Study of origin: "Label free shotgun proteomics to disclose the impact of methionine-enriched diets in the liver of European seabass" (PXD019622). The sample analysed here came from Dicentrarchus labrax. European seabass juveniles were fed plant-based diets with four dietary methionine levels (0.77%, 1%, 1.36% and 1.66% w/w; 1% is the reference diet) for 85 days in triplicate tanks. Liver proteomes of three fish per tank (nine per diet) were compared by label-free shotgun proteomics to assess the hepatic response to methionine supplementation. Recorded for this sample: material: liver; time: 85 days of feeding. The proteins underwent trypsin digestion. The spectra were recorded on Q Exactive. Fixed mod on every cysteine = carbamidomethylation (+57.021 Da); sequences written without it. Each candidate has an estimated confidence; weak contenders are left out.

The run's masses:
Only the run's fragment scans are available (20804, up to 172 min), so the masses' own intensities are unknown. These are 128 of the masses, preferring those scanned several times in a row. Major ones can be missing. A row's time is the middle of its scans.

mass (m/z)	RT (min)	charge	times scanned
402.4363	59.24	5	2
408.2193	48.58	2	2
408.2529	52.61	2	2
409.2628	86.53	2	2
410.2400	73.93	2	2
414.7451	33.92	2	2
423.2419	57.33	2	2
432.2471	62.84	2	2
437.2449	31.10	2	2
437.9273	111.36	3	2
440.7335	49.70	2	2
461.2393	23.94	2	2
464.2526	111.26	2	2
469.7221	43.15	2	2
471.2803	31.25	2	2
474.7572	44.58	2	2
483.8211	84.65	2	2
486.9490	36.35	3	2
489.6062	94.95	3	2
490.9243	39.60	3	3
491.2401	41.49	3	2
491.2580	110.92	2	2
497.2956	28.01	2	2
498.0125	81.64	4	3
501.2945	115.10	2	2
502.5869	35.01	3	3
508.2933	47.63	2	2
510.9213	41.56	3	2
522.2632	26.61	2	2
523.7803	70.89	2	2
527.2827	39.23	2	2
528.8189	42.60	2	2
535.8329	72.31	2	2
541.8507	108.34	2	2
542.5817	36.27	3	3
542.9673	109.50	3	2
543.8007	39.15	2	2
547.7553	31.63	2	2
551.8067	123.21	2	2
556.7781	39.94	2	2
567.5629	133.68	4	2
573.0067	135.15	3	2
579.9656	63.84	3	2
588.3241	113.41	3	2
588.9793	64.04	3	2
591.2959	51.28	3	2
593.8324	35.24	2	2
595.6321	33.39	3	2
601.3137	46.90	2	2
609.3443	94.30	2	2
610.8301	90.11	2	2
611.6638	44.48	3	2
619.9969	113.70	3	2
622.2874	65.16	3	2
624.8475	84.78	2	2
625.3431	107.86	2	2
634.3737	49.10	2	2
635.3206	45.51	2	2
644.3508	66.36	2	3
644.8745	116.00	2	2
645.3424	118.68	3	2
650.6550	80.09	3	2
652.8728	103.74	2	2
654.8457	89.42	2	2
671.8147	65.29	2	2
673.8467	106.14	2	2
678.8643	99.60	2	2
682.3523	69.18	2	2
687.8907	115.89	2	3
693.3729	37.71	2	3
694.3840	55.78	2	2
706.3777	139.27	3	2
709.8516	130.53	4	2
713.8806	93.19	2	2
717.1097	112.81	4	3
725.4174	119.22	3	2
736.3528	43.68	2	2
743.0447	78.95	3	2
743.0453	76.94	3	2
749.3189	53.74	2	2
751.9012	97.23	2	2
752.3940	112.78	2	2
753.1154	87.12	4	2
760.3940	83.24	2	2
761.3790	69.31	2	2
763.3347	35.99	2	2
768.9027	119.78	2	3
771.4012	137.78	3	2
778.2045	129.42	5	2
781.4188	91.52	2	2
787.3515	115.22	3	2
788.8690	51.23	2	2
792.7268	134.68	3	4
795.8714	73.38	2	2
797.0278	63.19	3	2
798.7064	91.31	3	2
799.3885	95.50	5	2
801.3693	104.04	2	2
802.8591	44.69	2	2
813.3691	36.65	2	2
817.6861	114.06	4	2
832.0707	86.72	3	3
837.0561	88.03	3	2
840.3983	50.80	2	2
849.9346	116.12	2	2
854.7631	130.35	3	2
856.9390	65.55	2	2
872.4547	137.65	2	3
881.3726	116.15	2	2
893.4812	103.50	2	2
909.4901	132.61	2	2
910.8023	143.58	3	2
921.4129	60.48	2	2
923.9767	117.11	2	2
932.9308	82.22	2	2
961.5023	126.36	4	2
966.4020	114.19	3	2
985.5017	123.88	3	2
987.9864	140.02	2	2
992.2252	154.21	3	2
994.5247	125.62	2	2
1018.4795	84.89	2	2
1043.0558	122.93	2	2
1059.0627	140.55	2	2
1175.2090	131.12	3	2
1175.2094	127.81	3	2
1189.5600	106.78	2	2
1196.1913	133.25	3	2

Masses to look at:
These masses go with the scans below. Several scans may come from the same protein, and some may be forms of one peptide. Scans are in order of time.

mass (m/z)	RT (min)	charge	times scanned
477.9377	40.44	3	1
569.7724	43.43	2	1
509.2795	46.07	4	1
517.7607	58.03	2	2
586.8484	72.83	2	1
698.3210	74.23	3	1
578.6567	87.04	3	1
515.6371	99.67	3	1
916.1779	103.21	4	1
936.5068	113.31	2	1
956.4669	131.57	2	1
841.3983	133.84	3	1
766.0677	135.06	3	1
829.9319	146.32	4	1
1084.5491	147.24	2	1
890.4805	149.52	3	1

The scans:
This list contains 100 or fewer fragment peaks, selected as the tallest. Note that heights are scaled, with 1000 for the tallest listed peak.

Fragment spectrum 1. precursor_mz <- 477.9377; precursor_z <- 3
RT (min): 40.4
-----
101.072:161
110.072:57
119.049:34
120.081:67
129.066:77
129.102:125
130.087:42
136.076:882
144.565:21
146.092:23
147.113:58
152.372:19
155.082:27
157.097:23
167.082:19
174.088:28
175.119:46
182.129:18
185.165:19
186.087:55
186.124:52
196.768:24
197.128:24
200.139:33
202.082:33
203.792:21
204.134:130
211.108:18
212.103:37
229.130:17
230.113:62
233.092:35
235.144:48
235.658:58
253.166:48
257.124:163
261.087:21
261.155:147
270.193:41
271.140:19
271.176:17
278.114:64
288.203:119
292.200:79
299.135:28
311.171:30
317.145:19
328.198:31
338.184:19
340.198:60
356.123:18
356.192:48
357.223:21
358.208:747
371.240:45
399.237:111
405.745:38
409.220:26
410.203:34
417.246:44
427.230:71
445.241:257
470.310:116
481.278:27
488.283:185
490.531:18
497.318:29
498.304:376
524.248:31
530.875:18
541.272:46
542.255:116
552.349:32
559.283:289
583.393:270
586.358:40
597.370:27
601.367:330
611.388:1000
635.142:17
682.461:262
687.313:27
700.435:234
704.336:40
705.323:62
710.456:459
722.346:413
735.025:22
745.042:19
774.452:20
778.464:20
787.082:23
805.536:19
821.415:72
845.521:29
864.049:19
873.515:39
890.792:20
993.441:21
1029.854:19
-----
Interpreted peaks: y1 at 147.113; y2 at 204.134; y3 at 261.155; y4 at 358.208; y5 at 445.241; y6 at 559.283; y7 at 722.346; y8 at 821.415; b2 at 270.193; b3 at 399.237; b4 at 498.304; b5 at 611.388; b6 at 710.456; b7 at 873.515; y1-H2O at 129.102; y1-NH3 at 130.087; y2-H2O at 186.124; y4-H2O at 340.198; y5-H2O at 427.230; y6-H2O at 541.272; y6-NH3 at 542.255; y6-H2O²⁺ at 271.140; y7-H2O at 704.336; y7-NH3 at 705.323; b2-NH3 at 253.166; b4-NH3 at 481.278; a3 at 371.240; a4 at 470.310; a5 at 583.393; a6 at 682.461; a7 at 845.521; int. PG at 155.082; int. NS-CO at 174.088; int. NS at 202.082; int. PGG at 212.103; int. YN at 278.114; int. NSP at 299.135; Y immonium at 136.076
Interpretation: LREVLVYNSPGGK (99%)
Source protein: Farnesyl pyrophosphate synthase (fdps, A0A8C4EZ64)
Another precursor seems to contribute: AGQVIAEIR, charge 2, m/z 478.78; its peaks: b2 at 129.066; y1 at 175.119; b3 at 257.124; y2 at 288.203; b4 at 356.192; y3 at 417.246; y4 at 488.283; y5 at 601.367; y6 at 700.435

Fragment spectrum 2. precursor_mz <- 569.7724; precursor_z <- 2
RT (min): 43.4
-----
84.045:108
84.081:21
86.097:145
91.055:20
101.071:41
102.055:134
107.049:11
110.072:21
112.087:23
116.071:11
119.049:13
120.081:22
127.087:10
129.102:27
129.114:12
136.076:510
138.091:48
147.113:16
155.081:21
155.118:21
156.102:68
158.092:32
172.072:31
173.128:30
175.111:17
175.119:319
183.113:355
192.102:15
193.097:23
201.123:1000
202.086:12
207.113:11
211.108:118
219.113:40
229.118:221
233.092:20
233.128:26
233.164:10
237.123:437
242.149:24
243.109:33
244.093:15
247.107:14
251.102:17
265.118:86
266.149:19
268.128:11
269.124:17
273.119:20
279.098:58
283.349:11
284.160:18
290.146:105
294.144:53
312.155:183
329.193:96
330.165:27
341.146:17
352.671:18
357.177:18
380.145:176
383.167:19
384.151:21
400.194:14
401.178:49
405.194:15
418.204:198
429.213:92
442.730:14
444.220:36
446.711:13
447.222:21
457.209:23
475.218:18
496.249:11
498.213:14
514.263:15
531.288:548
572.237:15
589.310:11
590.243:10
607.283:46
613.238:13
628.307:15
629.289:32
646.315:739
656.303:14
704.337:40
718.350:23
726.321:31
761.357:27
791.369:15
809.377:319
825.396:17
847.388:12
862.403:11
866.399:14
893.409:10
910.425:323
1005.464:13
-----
Interpreted peaks: y1 at 175.119; y2 at 290.146; y3 at 418.204; y4 at 531.288; y4²⁺ at 266.149; y5 at 646.315; y6 at 809.377; y6²⁺ at 405.194; y7 at 910.425; b2 at 229.118; b3 at 330.165; y1-NH3 at 158.092; y2-NH3 at 273.119; y3-H2O at 400.194; y3-NH3 at 401.178; y4-NH3 at 514.263; y5-H2O at 628.307; y5-NH3 at 629.289; y6-H2O at 791.369; y7-H2O²⁺ at 446.711; y8-H2O²⁺ at 496.249; b2-H2O at 211.108; b3-H2O at 312.155; b4-H2O at 475.218; b5-H2O at 590.243; a1 at 102.055; a2 at 201.123; int. TY-CO at 237.123; int. LQ at 242.149; int. QD at 244.093; int. TY-H2O at 247.107; int. YD-CO at 251.102; int. TY at 265.118; int. YD at 279.098; int. DLQ at 357.177; int. TYD at 380.145; E-H2O immonium at 84.045; L/I immonium at 86.097; Q immonium at 101.071; R-NH3 immonium at 112.087; R immonium at 129.114; Y immonium at 136.076
Interpretation: EVTYDLQDR (99%)
Source protein: glycine hydroxymethyltransferase (LOC127377667, A0A8C4H6A7)
Another precursor seems to contribute: IFRDGEETGPYDGPR, charge 3, m/z 570.27; its peaks: y3 at 329.193; y4 at 444.220; b5 at 589.310; y5 at 607.283; y6 at 704.337; b6 at 718.350; y7 at 761.357; b7 at 847.388; y8 at 862.403; b9 at 1005.464

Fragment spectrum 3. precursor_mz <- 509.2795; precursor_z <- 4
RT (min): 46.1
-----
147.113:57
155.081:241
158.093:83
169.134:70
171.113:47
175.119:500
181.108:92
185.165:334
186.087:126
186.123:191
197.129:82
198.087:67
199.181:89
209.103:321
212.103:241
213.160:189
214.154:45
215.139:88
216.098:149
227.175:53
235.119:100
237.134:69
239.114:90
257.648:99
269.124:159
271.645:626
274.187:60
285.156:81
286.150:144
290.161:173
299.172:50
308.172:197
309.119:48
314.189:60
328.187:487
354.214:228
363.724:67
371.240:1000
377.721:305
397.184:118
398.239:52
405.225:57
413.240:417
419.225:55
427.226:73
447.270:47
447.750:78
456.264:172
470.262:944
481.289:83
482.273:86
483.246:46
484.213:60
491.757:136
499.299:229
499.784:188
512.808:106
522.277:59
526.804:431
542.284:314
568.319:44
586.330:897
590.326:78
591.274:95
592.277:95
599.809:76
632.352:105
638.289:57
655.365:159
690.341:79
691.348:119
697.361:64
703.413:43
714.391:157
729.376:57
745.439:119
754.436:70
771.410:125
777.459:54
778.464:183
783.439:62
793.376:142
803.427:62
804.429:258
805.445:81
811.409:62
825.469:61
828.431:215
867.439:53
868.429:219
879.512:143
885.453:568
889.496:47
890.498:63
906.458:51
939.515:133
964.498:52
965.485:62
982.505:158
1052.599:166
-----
Interpreted peaks: y1 at 175.119; y2 at 274.187; y3 at 371.240; y3²⁺ at 186.123; y4 at 499.299; y5 at 586.330; y6 at 714.391; y7 at 771.410; y8 at 828.431; y9 at 885.453; y10 at 982.505; y10²⁺ at 491.757; b2 at 209.103; b3 at 308.172; b4 at 405.225; b5 at 542.284; b5²⁺ at 271.645; b6 at 655.365; b6²⁺ at 328.187; b7 at 754.436; b7²⁺ at 377.721; b8 at 825.469; b8²⁺ at 413.240; b9 at 939.515; b9²⁺ at 470.262; b10 at 1052.599; b10²⁺ at 526.804; b13²⁺ at 632.352; y1-NH3 at 158.093; y3-NH3 at 354.214; y4-H2O at 481.289; y4-NH3 at 482.273; y5-H2O at 568.319; y5-NH3²⁺ at 285.156; y6-NH3 at 697.361; y8-NH3 at 811.409; y9-H2O at 867.439; y9-NH3 at 868.429; y10-H2O at 964.498; y10-NH3 at 965.485; y10-NH3²⁺ at 483.246; b3-H2O at 290.161; a2 at 181.108; int. PG at 155.081; int. VP-CO at 169.134; int. AV at 171.113; int. LV-CO at 185.165; int. AN at 186.087; int. VP at 197.129; int. QS-H2O at 198.087; int. PGG at 212.103; int. LV at 213.160; int. QS at 216.098; int. PH at 235.119; int. PGGG at 269.124; int. ANL at 299.172; int. PGGGQ at 397.184; int. LVAN at 398.239; int. VPHL at 447.270; int. PGGGQS at 484.213
Interpretation: HAVPHLVANLPGGGQSQPVR (99%)
Source protein: Catenin (cadherin-associated protein), delta 1 (A0A8C4H626)

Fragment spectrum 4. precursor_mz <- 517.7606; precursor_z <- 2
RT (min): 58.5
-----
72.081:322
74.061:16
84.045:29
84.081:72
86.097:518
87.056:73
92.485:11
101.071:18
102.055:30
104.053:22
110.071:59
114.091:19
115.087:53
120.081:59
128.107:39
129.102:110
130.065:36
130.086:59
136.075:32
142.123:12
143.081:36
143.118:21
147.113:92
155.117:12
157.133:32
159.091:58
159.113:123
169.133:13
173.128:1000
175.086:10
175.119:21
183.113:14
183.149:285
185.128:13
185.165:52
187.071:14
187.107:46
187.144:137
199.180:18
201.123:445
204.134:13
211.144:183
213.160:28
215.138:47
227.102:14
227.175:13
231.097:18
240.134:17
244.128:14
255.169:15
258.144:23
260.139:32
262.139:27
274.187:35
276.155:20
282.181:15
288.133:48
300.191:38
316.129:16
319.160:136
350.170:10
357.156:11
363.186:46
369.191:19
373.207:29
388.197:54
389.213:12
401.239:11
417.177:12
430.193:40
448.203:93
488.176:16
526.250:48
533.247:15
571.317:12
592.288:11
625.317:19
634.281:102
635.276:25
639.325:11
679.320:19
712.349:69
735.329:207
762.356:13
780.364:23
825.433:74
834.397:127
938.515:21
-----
Interpreted peaks: y1 at 147.113; y2 at 262.139; y3 at 319.160; y4 at 448.203; y5 at 634.281; y6 at 735.329; y7 at 834.397; b2 at 201.123; b3 at 300.191; b4 at 401.239; y1-H2O at 129.102; y1-NH3 at 130.086; y2-H2O at 244.128; y4-H2O at 430.193; b2-H2O at 183.113; b3-H2O at 282.181; a2 at 173.128; int. LV-CO at 185.165; int. EG at 187.071; int. LV at 213.160; int. TW-CO at 260.139; int. TW at 288.133; int. WE at 316.129; int. TWE at 417.177; int. WEGD at 488.176; V immonium at 72.081; T immonium at 74.061; E-H2O immonium at 84.045; K-NH3 immonium at 84.081; L/I immonium at 86.097; E immonium at 102.055; W immonium at 159.091
Interpretation: SLVTWEGDK (99%)
Source protein: Cellular retinoic acid-binding protein 1 (A0A8C4E8R6)

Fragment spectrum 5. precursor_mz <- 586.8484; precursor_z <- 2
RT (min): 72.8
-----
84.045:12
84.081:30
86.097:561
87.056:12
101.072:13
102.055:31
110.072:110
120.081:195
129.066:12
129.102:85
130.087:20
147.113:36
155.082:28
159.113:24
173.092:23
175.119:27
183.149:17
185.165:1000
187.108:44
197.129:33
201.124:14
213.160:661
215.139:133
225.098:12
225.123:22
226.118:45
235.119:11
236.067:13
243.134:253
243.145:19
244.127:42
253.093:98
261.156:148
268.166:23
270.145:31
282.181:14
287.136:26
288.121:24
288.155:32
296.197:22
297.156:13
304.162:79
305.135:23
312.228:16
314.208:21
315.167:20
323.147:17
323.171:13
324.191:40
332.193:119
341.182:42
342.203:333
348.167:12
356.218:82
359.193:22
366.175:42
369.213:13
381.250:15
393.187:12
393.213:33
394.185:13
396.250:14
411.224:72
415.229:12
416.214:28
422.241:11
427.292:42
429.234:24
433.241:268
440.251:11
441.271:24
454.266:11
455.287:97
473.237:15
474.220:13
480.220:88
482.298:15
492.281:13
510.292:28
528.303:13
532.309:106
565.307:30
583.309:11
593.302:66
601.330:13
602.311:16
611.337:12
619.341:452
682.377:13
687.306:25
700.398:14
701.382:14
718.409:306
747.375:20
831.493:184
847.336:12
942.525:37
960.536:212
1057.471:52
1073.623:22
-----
Interpreted peaks: y1 at 147.113; y2 at 261.156; y3 at 332.193; y4 at 433.241; y5 at 532.309; y6 at 619.341; y7 at 718.409; y8 at 831.493; y9 at 960.536; y10 at 1073.623; b2 at 213.160; b3 at 342.203; b4 at 455.287; y1-H2O at 129.102; y1-NH3 at 130.087; y2-H2O at 243.145; y2-NH3 at 244.127; y3-NH3 at 315.167; y4-H2O at 415.229; y4-NH3 at 416.214; y6-H2O at 601.330; y6-NH3 at 602.311; y7-H2O at 700.398; y7-NH3 at 701.382; y9-H2O at 942.525; y10-H2O²⁺ at 528.303; b3-H2O at 324.191; a2 at 185.165; a3 at 314.208; a4 at 427.292; int. TA-H2O at 155.082; int. VS-CO at 159.113; int. TA at 173.092; int. VS at 187.108; int. VT at 201.124; int. LE-CO at 215.139; int. LE-H2O at 225.123; int. LE at 243.134; int. SVT-H2O at 270.145; int. TAN at 287.136; int. SVT at 288.155; int. LEL at 356.218; int. SVTA at 359.193; int. ELVS at 429.234; E-H2O immonium at 84.045; K-NH3 immonium at 84.081; L/I immonium at 86.097; N immonium at 87.056; E immonium at 102.055
Interpretation: VLELVSVTANK (99%)
Source protein: glycine hydroxymethyltransferase (LOC127377667, A0A8C4H6A7)

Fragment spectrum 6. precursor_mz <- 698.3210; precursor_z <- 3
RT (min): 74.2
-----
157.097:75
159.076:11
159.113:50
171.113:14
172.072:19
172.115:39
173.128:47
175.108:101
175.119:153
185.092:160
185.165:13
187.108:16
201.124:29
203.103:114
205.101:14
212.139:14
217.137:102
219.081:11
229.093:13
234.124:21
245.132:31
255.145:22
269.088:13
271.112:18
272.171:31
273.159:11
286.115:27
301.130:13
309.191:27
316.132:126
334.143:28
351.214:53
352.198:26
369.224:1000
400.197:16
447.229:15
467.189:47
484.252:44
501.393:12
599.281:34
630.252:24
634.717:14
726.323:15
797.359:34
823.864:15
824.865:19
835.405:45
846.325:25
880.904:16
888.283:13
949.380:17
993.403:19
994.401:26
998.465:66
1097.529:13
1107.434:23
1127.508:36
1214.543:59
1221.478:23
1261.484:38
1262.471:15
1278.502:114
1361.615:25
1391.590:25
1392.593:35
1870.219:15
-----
Interpreted peaks: y1 at 175.119; y2 at 272.171; y3 at 369.224; y4 at 484.252; y5 at 599.281; y7 at 835.405; y8 at 998.465; y9 at 1127.508; y10 at 1214.543; y11 at 1361.615; y14²⁺ at 823.864; b2 at 203.103; b3 at 334.143; b4 at 447.229; y2-NH3 at 255.145; y3-H2O at 351.214; y3-NH3 at 352.198; b2-H2O at 185.092; b3-H2O at 316.132; a2 at 175.108; int. LG at 171.113; int. GN at 172.072; int. ML-CO at 217.137; int. NN at 229.093; int. ML at 245.132; int. GNN at 286.115; int. YH at 301.130; int. YHV at 400.197; int. HVDD at 467.189
Interpretation: TTMLGNNFSEYHVDDPPR (99%)
Source protein: GTP cyclohydrolase 1 feedback regulatory protein (gchfr, A0A8P4GHK8)

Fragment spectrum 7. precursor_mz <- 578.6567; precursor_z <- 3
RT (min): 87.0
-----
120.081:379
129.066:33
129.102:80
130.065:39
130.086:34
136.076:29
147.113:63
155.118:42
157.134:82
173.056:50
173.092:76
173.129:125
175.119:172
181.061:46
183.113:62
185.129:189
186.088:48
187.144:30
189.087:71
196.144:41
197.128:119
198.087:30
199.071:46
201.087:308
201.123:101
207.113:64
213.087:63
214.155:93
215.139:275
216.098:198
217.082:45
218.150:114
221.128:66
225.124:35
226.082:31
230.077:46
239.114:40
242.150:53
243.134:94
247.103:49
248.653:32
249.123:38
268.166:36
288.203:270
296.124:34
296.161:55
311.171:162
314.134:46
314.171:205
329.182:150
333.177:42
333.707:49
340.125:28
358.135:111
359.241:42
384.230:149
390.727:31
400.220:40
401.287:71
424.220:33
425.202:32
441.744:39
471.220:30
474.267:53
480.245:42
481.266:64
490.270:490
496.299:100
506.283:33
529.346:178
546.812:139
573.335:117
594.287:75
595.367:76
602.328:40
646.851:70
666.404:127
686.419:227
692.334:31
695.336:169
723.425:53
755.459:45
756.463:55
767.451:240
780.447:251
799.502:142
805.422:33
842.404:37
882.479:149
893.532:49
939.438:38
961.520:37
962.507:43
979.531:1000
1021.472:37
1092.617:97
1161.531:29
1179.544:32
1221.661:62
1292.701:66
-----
Interpreted peaks: no assignments
Interpretation: unidentified

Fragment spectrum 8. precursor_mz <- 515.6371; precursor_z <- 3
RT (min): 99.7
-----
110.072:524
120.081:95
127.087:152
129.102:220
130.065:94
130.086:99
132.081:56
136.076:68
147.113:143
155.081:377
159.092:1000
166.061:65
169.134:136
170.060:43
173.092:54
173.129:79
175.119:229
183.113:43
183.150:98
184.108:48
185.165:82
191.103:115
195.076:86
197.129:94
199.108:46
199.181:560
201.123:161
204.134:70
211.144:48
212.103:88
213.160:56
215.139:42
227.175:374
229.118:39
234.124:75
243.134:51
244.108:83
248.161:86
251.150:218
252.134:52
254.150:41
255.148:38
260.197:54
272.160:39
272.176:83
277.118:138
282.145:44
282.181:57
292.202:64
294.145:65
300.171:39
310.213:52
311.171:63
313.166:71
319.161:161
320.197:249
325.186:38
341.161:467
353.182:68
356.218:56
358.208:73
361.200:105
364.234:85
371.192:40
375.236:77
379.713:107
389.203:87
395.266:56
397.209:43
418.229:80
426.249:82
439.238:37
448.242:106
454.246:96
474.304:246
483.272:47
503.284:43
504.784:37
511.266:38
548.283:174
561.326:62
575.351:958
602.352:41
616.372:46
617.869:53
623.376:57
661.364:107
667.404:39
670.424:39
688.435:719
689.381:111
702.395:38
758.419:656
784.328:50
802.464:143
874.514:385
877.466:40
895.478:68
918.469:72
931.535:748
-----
Interpreted peaks: y1 at 147.113; y2 at 248.161; y5 at 548.283; y6 at 661.364; y7 at 758.419; y7²⁺ at 379.713; y8 at 895.478; y8²⁺ at 448.242; y9²⁺ at 504.784; y10²⁺ at 561.326; y11²⁺ at 617.869; y12²⁺ at 667.404; b2 at 212.103; b3 at 311.171; y1-H2O at 129.102; y1-NH3 at 130.086; y8-H2O at 877.466; y8-H2O²⁺ at 439.238; b2-NH3 at 195.076; b3-NH3 at 294.145; a2 at 184.108; int. PVL at 310.213; int. PLGG at 325.186; int. LLH at 364.234; int. PLGGW at 511.266; H immonium at 110.072; W immonium at 159.092
Interpretation: NPVLLLHPLGGWTK (99%)
Source protein: 3'-phosphoadenosine 5'-phosphosulfate synthase 2a (LOC127377632, A0A8C4HH16)

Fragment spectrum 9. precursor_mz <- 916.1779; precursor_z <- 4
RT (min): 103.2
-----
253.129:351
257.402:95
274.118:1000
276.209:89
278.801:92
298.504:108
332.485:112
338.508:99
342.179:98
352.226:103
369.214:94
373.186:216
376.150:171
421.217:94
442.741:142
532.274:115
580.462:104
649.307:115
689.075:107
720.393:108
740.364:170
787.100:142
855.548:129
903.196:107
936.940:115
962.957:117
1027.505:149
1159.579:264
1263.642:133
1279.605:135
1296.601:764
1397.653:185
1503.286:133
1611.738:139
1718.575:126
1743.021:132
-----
Interpreted peaks: y4 at 532.274; y6 at 740.364; y11 at 1296.601; y12 at 1397.653; y14 at 1611.738; y23²⁺ at 1279.605; b2 at 274.118; b3 at 373.186; int. VNQ at 342.179; int. PYD at 376.150
Interpretation: SWVNQMETQTGEASKLPYDVTPEQAMAHEEVR (90%)
Source protein: IQ motif containing GTPase activating protein 1 (iqgap1, A0A8P4KGR7)

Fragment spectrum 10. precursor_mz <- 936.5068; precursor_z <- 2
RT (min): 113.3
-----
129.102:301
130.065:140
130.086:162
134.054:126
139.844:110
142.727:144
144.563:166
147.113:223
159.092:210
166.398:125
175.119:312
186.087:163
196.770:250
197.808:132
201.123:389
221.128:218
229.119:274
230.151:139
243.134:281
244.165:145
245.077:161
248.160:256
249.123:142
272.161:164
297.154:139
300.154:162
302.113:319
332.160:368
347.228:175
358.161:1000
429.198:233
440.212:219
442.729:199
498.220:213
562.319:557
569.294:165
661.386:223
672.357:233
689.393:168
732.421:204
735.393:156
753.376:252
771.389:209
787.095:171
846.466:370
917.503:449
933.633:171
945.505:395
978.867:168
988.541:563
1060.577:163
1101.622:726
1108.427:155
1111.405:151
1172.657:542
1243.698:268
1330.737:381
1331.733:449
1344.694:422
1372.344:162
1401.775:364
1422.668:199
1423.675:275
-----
Interpreted peaks: y1 at 147.113; y2 at 248.160; y3 at 347.228; y5 at 562.319; y6 at 661.386; y7 at 732.421; y8 at 846.466; y9 at 917.503; y10 at 988.541; y11 at 1101.622; y12 at 1172.657; y13 at 1243.698; y14 at 1330.737; y15 at 1401.775; b2 at 243.134; b3 at 358.161; b8 at 771.389; y1-H2O at 129.102; y1-NH3 at 130.086; y2-H2O at 230.151; b8-H2O at 753.376; int. AN at 186.087; int. VT at 201.123; int. DI at 229.119; int. ED at 245.077; int. IAS at 272.161; int. DIA at 300.154; int. EDIA at 429.198; y14 M+1 at 1331.733
Interpretation: LEDIASAALAANAVSQVTK (99%)
Source protein: Sec1 family domain-containing protein 1 (A0A8P4KNM0)

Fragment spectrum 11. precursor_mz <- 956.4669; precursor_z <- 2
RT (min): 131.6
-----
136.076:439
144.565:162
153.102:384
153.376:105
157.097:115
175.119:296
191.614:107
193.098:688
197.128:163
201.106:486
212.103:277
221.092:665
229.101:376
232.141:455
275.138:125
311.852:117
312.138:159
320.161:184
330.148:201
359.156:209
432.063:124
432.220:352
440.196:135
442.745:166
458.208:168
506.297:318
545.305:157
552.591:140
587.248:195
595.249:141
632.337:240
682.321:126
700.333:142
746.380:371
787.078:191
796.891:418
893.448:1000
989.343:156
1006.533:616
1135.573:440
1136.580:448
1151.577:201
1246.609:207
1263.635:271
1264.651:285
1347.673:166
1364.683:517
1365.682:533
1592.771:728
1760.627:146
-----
Interpreted peaks: y1 at 175.119; y2 at 232.141; y4 at 432.220; y5 at 545.305; y6 at 632.337; y7 at 746.380; y8 at 893.448; y9 at 1006.533; y10 at 1135.573; y11 at 1263.635; y12 at 1364.683; y14 at 1592.771; y14²⁺ at 796.891; b2 at 221.092; b3 at 320.161; y11-NH3 at 1246.609; a2 at 193.098; int. VP at 197.128; int. PM-CO at 201.106; int. PM at 229.101; int. PMT-H2O at 312.138; int. PMT at 330.148; int. TQE at 359.156; int. PMTQ at 458.208; int. PMTQE at 587.248; int. PMTQEI at 700.333; Y immonium at 136.076; y10 M+1 at 1136.580; y12 M+1 at 1365.682
Interpretation: GYVPMTQEIFNSIAEGR (99%)
Source protein: long-chain-fatty-acid--CoA ligase (LOC127352089, A0A8C4ID73)

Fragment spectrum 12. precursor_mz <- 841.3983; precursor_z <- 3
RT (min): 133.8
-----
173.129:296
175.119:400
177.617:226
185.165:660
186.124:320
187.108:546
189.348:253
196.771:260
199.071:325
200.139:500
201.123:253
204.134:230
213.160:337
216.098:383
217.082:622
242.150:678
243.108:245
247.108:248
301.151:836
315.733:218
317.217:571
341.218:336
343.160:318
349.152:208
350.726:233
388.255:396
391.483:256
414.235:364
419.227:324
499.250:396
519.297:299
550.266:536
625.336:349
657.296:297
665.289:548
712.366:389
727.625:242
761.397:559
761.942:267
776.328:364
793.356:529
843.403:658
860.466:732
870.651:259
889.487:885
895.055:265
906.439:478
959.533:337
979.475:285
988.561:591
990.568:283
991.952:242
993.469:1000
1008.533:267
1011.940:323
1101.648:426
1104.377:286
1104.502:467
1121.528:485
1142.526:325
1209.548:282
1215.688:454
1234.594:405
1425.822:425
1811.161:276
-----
Interpreted peaks: y4 at 419.227; y5 at 550.266; y6 at 665.289; y7 at 793.356; y8 at 906.439; y9 at 993.469; y10 at 1121.528; b2 at 187.108; b3 at 301.151; b4 at 414.235; b7 at 843.403; y7-NH3 at 776.328; y10-NH3 at 1104.502; b10-H2O at 1142.526; int. NLD at 343.160; int. EQIQ at 499.250
Interpretation: SVNLDQWTSEQIQSIQDMGNTK (99%)
Source protein: Arf-GAP domain-containing protein (LOC127354447, A0A8C4IIP8)

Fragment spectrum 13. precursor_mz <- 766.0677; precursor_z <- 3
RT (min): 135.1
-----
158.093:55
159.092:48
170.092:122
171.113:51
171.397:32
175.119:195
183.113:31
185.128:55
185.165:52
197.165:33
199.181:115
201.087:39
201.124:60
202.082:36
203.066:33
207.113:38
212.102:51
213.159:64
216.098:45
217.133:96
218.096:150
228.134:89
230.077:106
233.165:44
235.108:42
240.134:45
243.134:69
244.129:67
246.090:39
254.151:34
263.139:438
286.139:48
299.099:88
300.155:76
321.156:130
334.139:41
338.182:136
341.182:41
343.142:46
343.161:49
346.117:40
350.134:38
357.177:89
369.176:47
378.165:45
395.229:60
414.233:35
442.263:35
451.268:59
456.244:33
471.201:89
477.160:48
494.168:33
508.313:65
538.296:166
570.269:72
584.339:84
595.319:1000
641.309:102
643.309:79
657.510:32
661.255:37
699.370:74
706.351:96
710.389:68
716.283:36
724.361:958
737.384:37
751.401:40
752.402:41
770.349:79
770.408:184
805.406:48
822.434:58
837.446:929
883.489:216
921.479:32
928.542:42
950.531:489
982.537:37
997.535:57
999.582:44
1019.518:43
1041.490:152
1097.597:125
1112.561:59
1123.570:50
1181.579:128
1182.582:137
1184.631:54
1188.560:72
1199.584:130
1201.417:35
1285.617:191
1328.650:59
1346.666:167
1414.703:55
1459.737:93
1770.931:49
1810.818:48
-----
Interpreted peaks: y1 at 175.119; y2 at 338.182; y3 at 451.268; y4 at 538.296; y5 at 595.319; y6 at 724.361; y7 at 837.446; y8 at 950.531; y9 at 1097.597; y10 at 1184.631; b2 at 244.129; b4 at 414.233; b6 at 584.339; b7 at 699.370; b8 at 770.408; b9 at 883.489; b10 at 997.535; b11 at 1112.561; b12 at 1199.584; b13 at 1346.666; b14 at 1459.737; y1-NH3 at 158.093; y2-NH3 at 321.156; y6-H2O at 706.351; b7-H2O²⁺ at 341.182; b8-H2O at 752.402; b12-H2O at 1181.579; b13-H2O at 1328.650; int. GI at 171.113; int. SI-H2O at 183.113; int. AI at 185.128; int. SI at 201.124; int. ND-CO at 202.082; int. DS at 203.066; int. SF-CO at 207.113; int. IN at 228.134; int. ND at 230.077; int. SF at 235.108; int. LE at 243.134; int. DGI at 286.139; int. LDA at 300.155; int. IND at 343.161; int. DSF at 350.134; int. GLDA at 357.177; b12-H2O M+1 at 1182.582
Interpretation: KDGIGLDAINDSFLLEGSIYR (99%)
Source protein: Farnesyl pyrophosphate synthase (fdps, A0A8C4EZ64)

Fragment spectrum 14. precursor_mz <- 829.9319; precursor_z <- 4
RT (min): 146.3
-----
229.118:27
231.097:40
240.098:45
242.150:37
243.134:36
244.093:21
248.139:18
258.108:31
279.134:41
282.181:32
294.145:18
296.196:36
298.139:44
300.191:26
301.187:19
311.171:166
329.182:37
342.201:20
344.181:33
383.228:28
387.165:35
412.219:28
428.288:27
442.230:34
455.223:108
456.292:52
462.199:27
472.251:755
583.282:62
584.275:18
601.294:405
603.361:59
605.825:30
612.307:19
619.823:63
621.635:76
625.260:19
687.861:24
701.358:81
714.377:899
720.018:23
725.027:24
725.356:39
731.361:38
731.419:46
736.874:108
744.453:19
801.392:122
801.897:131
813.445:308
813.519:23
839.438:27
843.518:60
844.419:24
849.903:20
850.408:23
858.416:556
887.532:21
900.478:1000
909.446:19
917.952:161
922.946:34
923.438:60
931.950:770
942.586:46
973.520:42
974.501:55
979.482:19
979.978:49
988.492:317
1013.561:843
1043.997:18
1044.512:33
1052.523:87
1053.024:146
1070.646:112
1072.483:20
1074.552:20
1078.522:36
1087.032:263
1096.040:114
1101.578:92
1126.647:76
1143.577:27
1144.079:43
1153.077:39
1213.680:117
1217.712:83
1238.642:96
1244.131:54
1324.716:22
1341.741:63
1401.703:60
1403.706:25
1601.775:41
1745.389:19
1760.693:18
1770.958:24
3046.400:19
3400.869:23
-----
Interpreted peaks: no assignments
Interpretation: unknown

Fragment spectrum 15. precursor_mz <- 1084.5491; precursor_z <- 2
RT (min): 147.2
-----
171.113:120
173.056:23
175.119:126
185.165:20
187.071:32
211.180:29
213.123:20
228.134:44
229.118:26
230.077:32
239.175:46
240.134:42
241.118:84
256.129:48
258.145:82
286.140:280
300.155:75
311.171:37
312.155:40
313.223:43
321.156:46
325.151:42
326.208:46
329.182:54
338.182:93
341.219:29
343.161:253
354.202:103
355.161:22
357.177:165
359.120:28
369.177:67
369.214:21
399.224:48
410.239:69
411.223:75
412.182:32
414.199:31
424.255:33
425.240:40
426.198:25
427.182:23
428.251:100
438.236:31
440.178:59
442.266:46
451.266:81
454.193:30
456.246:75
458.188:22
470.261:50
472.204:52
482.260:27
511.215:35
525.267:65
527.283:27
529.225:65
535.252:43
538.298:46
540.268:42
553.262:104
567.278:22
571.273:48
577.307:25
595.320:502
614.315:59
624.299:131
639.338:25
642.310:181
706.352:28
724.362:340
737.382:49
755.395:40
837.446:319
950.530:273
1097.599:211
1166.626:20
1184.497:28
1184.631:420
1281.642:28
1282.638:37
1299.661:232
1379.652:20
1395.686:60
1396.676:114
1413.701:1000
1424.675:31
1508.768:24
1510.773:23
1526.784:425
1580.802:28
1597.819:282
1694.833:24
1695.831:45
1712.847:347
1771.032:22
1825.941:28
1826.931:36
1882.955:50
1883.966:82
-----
Compared with scan 13, the neutral mass is about 128.10 Da lighter. Recurring here: that scan's y3, y4, y5, y6, y7, y8, y9 and y10. Moved by the same mass: scan 13's b4 to 286.140 (b3 here), b6 to 456.246 (b5 here), b7 to 571.273 (b6 here), b8 to 642.310 (b7 here), b9 to 755.395 (b8 here).
Interpreted peaks: y1 at 175.119; y2 at 338.182; y3 at 451.266; y4 at 538.298; y5 at 595.320; y6 at 724.362; y7 at 837.446; y8 at 950.530; y9 at 1097.599; y10 at 1184.631; y11 at 1299.661; y12 at 1413.701; y13 at 1526.784; y14 at 1597.819; y15 at 1712.847; y16 at 1825.941; y17 at 1882.955; b2 at 173.056; b3 at 286.140; b4 at 343.161; b5 at 456.246; b6 at 571.273; b7 at 642.310; b8 at 755.395; y2-NH3 at 321.156; y5-H2O at 577.307; y6-H2O at 706.352; y10-H2O at 1166.626; y11-H2O at 1281.642; y11-NH3 at 1282.638; y12-H2O at 1395.686; y12-NH3 at 1396.676; y13-H2O at 1508.768; y14-NH3 at 1580.802; y15-H2O at 1694.833; y15-NH3 at 1695.831; b4-H2O at 325.151; b5-H2O at 438.236; b6-H2O at 553.262; b7-H2O at 624.299; b8-H2O at 737.382; a3 at 258.145; a5 at 428.251; a7 at 614.315; int. GI at 171.113; int. DA at 187.071; int. IN at 228.134; int. LD at 229.118; int. ND at 230.077; int. LDA at 300.155; int. GIGL at 341.219; int. GLDA at 357.177; int. IGLD at 399.224; int. DAIN at 414.199; y16 M+1 at 1826.931; y17 M+1 at 1883.966
Interpretation: DGIGLDAINDSFLLEGSIYR (99%)
Source protein: Farnesyl pyrophosphate synthase (fdps, A0A8C4EZ64)

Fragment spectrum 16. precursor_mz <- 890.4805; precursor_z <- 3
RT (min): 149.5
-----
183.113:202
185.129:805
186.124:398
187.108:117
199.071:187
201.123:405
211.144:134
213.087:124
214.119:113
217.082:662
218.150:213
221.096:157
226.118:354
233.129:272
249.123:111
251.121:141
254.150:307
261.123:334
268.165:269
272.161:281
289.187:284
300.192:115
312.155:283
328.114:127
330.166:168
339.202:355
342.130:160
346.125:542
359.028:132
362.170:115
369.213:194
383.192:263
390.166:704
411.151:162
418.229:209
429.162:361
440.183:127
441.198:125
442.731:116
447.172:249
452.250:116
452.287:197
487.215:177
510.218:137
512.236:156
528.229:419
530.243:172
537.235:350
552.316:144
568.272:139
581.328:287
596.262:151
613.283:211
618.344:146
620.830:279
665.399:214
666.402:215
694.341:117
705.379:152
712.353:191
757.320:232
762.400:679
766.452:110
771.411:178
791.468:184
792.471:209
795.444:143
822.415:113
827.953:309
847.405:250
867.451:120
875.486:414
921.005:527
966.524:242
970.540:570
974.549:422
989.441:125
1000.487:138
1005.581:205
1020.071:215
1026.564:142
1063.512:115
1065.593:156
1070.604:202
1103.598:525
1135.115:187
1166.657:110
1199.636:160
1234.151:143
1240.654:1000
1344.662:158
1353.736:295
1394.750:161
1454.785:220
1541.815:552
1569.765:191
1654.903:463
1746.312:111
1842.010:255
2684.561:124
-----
Interpreted peaks: y2 at 218.150; y3 at 289.187; y4 at 418.229; y6 at 618.344; y7 at 705.379; y8 at 762.400; y9 at 875.486; y10 at 974.549; y11 at 1103.598; y12 at 1240.654; y12²⁺ at 620.830; y13 at 1353.736; y14 at 1454.785; y15 at 1541.815; y15²⁺ at 771.411; y16 at 1654.903; y16²⁺ at 827.953; y18²⁺ at 921.005; y19²⁺ at 970.540; y20²⁺ at 1020.071; y21²⁺ at 1070.604; y22²⁺ at 1135.115; y23²⁺ at 1199.636; b2 at 185.129; b3 at 272.161; b5 at 530.243; y2-NH3 at 201.123; y24-H2O²⁺ at 1234.151; b3-H2O at 254.150; b4-H2O at 383.192; b5-H2O at 512.236; b6-H2O at 613.283; b7-H2O at 712.353; int. VS at 187.108; int. SE-H2O at 199.071; int. SE at 217.082; int. TVV at 300.192; int. LSE-H2O at 312.155; int. SEE-H2O at 328.114; int. LSE at 330.166; int. SEE at 346.125; int. SEET at 447.172
Interpretation: ALSEETVVSVLSTLHEVLGSSLEAAK (99%)
Source protein: Catenin (cadherin-associated protein), delta 1 (A0A8C4H626)

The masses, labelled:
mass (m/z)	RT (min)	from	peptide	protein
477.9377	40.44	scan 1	LREVLVYNSPGGK	fdps
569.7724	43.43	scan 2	EVTYDLQDR	glycine hydroxymethyltransferase (A0A8C4H6A7)
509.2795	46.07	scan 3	HAVPHLVANLPGGGQSQPVR	Catenin (cadherin-associated protein), delta 1 (A0A8C4H626)
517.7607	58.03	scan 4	SLVTWEGDK	Cellular retinoic acid-binding protein 1 (A0A8C4E8R6)
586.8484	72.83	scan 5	VLELVSVTANK	glycine hydroxymethyltransferase (A0A8C4H6A7)
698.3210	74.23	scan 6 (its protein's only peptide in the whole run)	TTMLGNNFSEYHVDDPPR	gchfr (rests on one peptide)
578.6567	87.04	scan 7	unlabelled	-
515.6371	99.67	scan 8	NPVLLLHPLGGWTK	3'-phosphoadenosine 5'-phosphosulfate synthase 2a (A0A8C4HH16)
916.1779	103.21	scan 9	SWVNQMETQTGEASKLPYDVTPEQAMAHEEVR	iqgap1
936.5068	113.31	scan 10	LEDIASAALAANAVSQVTK	Sec1 family domain-containing protein 1 (A0A8P4KNM0)
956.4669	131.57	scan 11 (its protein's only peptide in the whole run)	GYVPMTQEIFNSIAEGR	long-chain-fatty-acid--CoA ligase (A0A8C4ID73) (rests on one peptide)
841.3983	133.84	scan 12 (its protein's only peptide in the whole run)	SVNLDQWTSEQIQSIQDMGNTK	Arf-GAP domain-containing protein (A0A8C4IIP8) (rests on one peptide)
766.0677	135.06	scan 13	KDGIGLDAINDSFLLEGSIYR	fdps
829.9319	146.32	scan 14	unlabelled	-
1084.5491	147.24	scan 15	DGIGLDAINDSFLLEGSIYR	fdps
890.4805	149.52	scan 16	ALSEETVVSVLSTLHEVLGSSLEAAK	Catenin (cadherin-associated protein), delta 1 (A0A8C4H626)

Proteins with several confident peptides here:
- Scans 1, 13 and 15: 3 peptides of Farnesyl pyrophosphate synthase (fdps, A0A8C4EZ64). These scans cover residues 50-62 and 126-146 of its 358 residues.
- Scans 2 and 5: 2 peptides of glycine hydroxymethyltransferase (LOC127377667, A0A8C4H6A7). These scans cover residues 304-312 and 397-407 of its 502 residues.
- Scans 3 and 16: 2 peptides of Catenin (cadherin-associated protein), delta 1 (A0A8C4H626). These scans cover residues 746-791 of its 934 residues.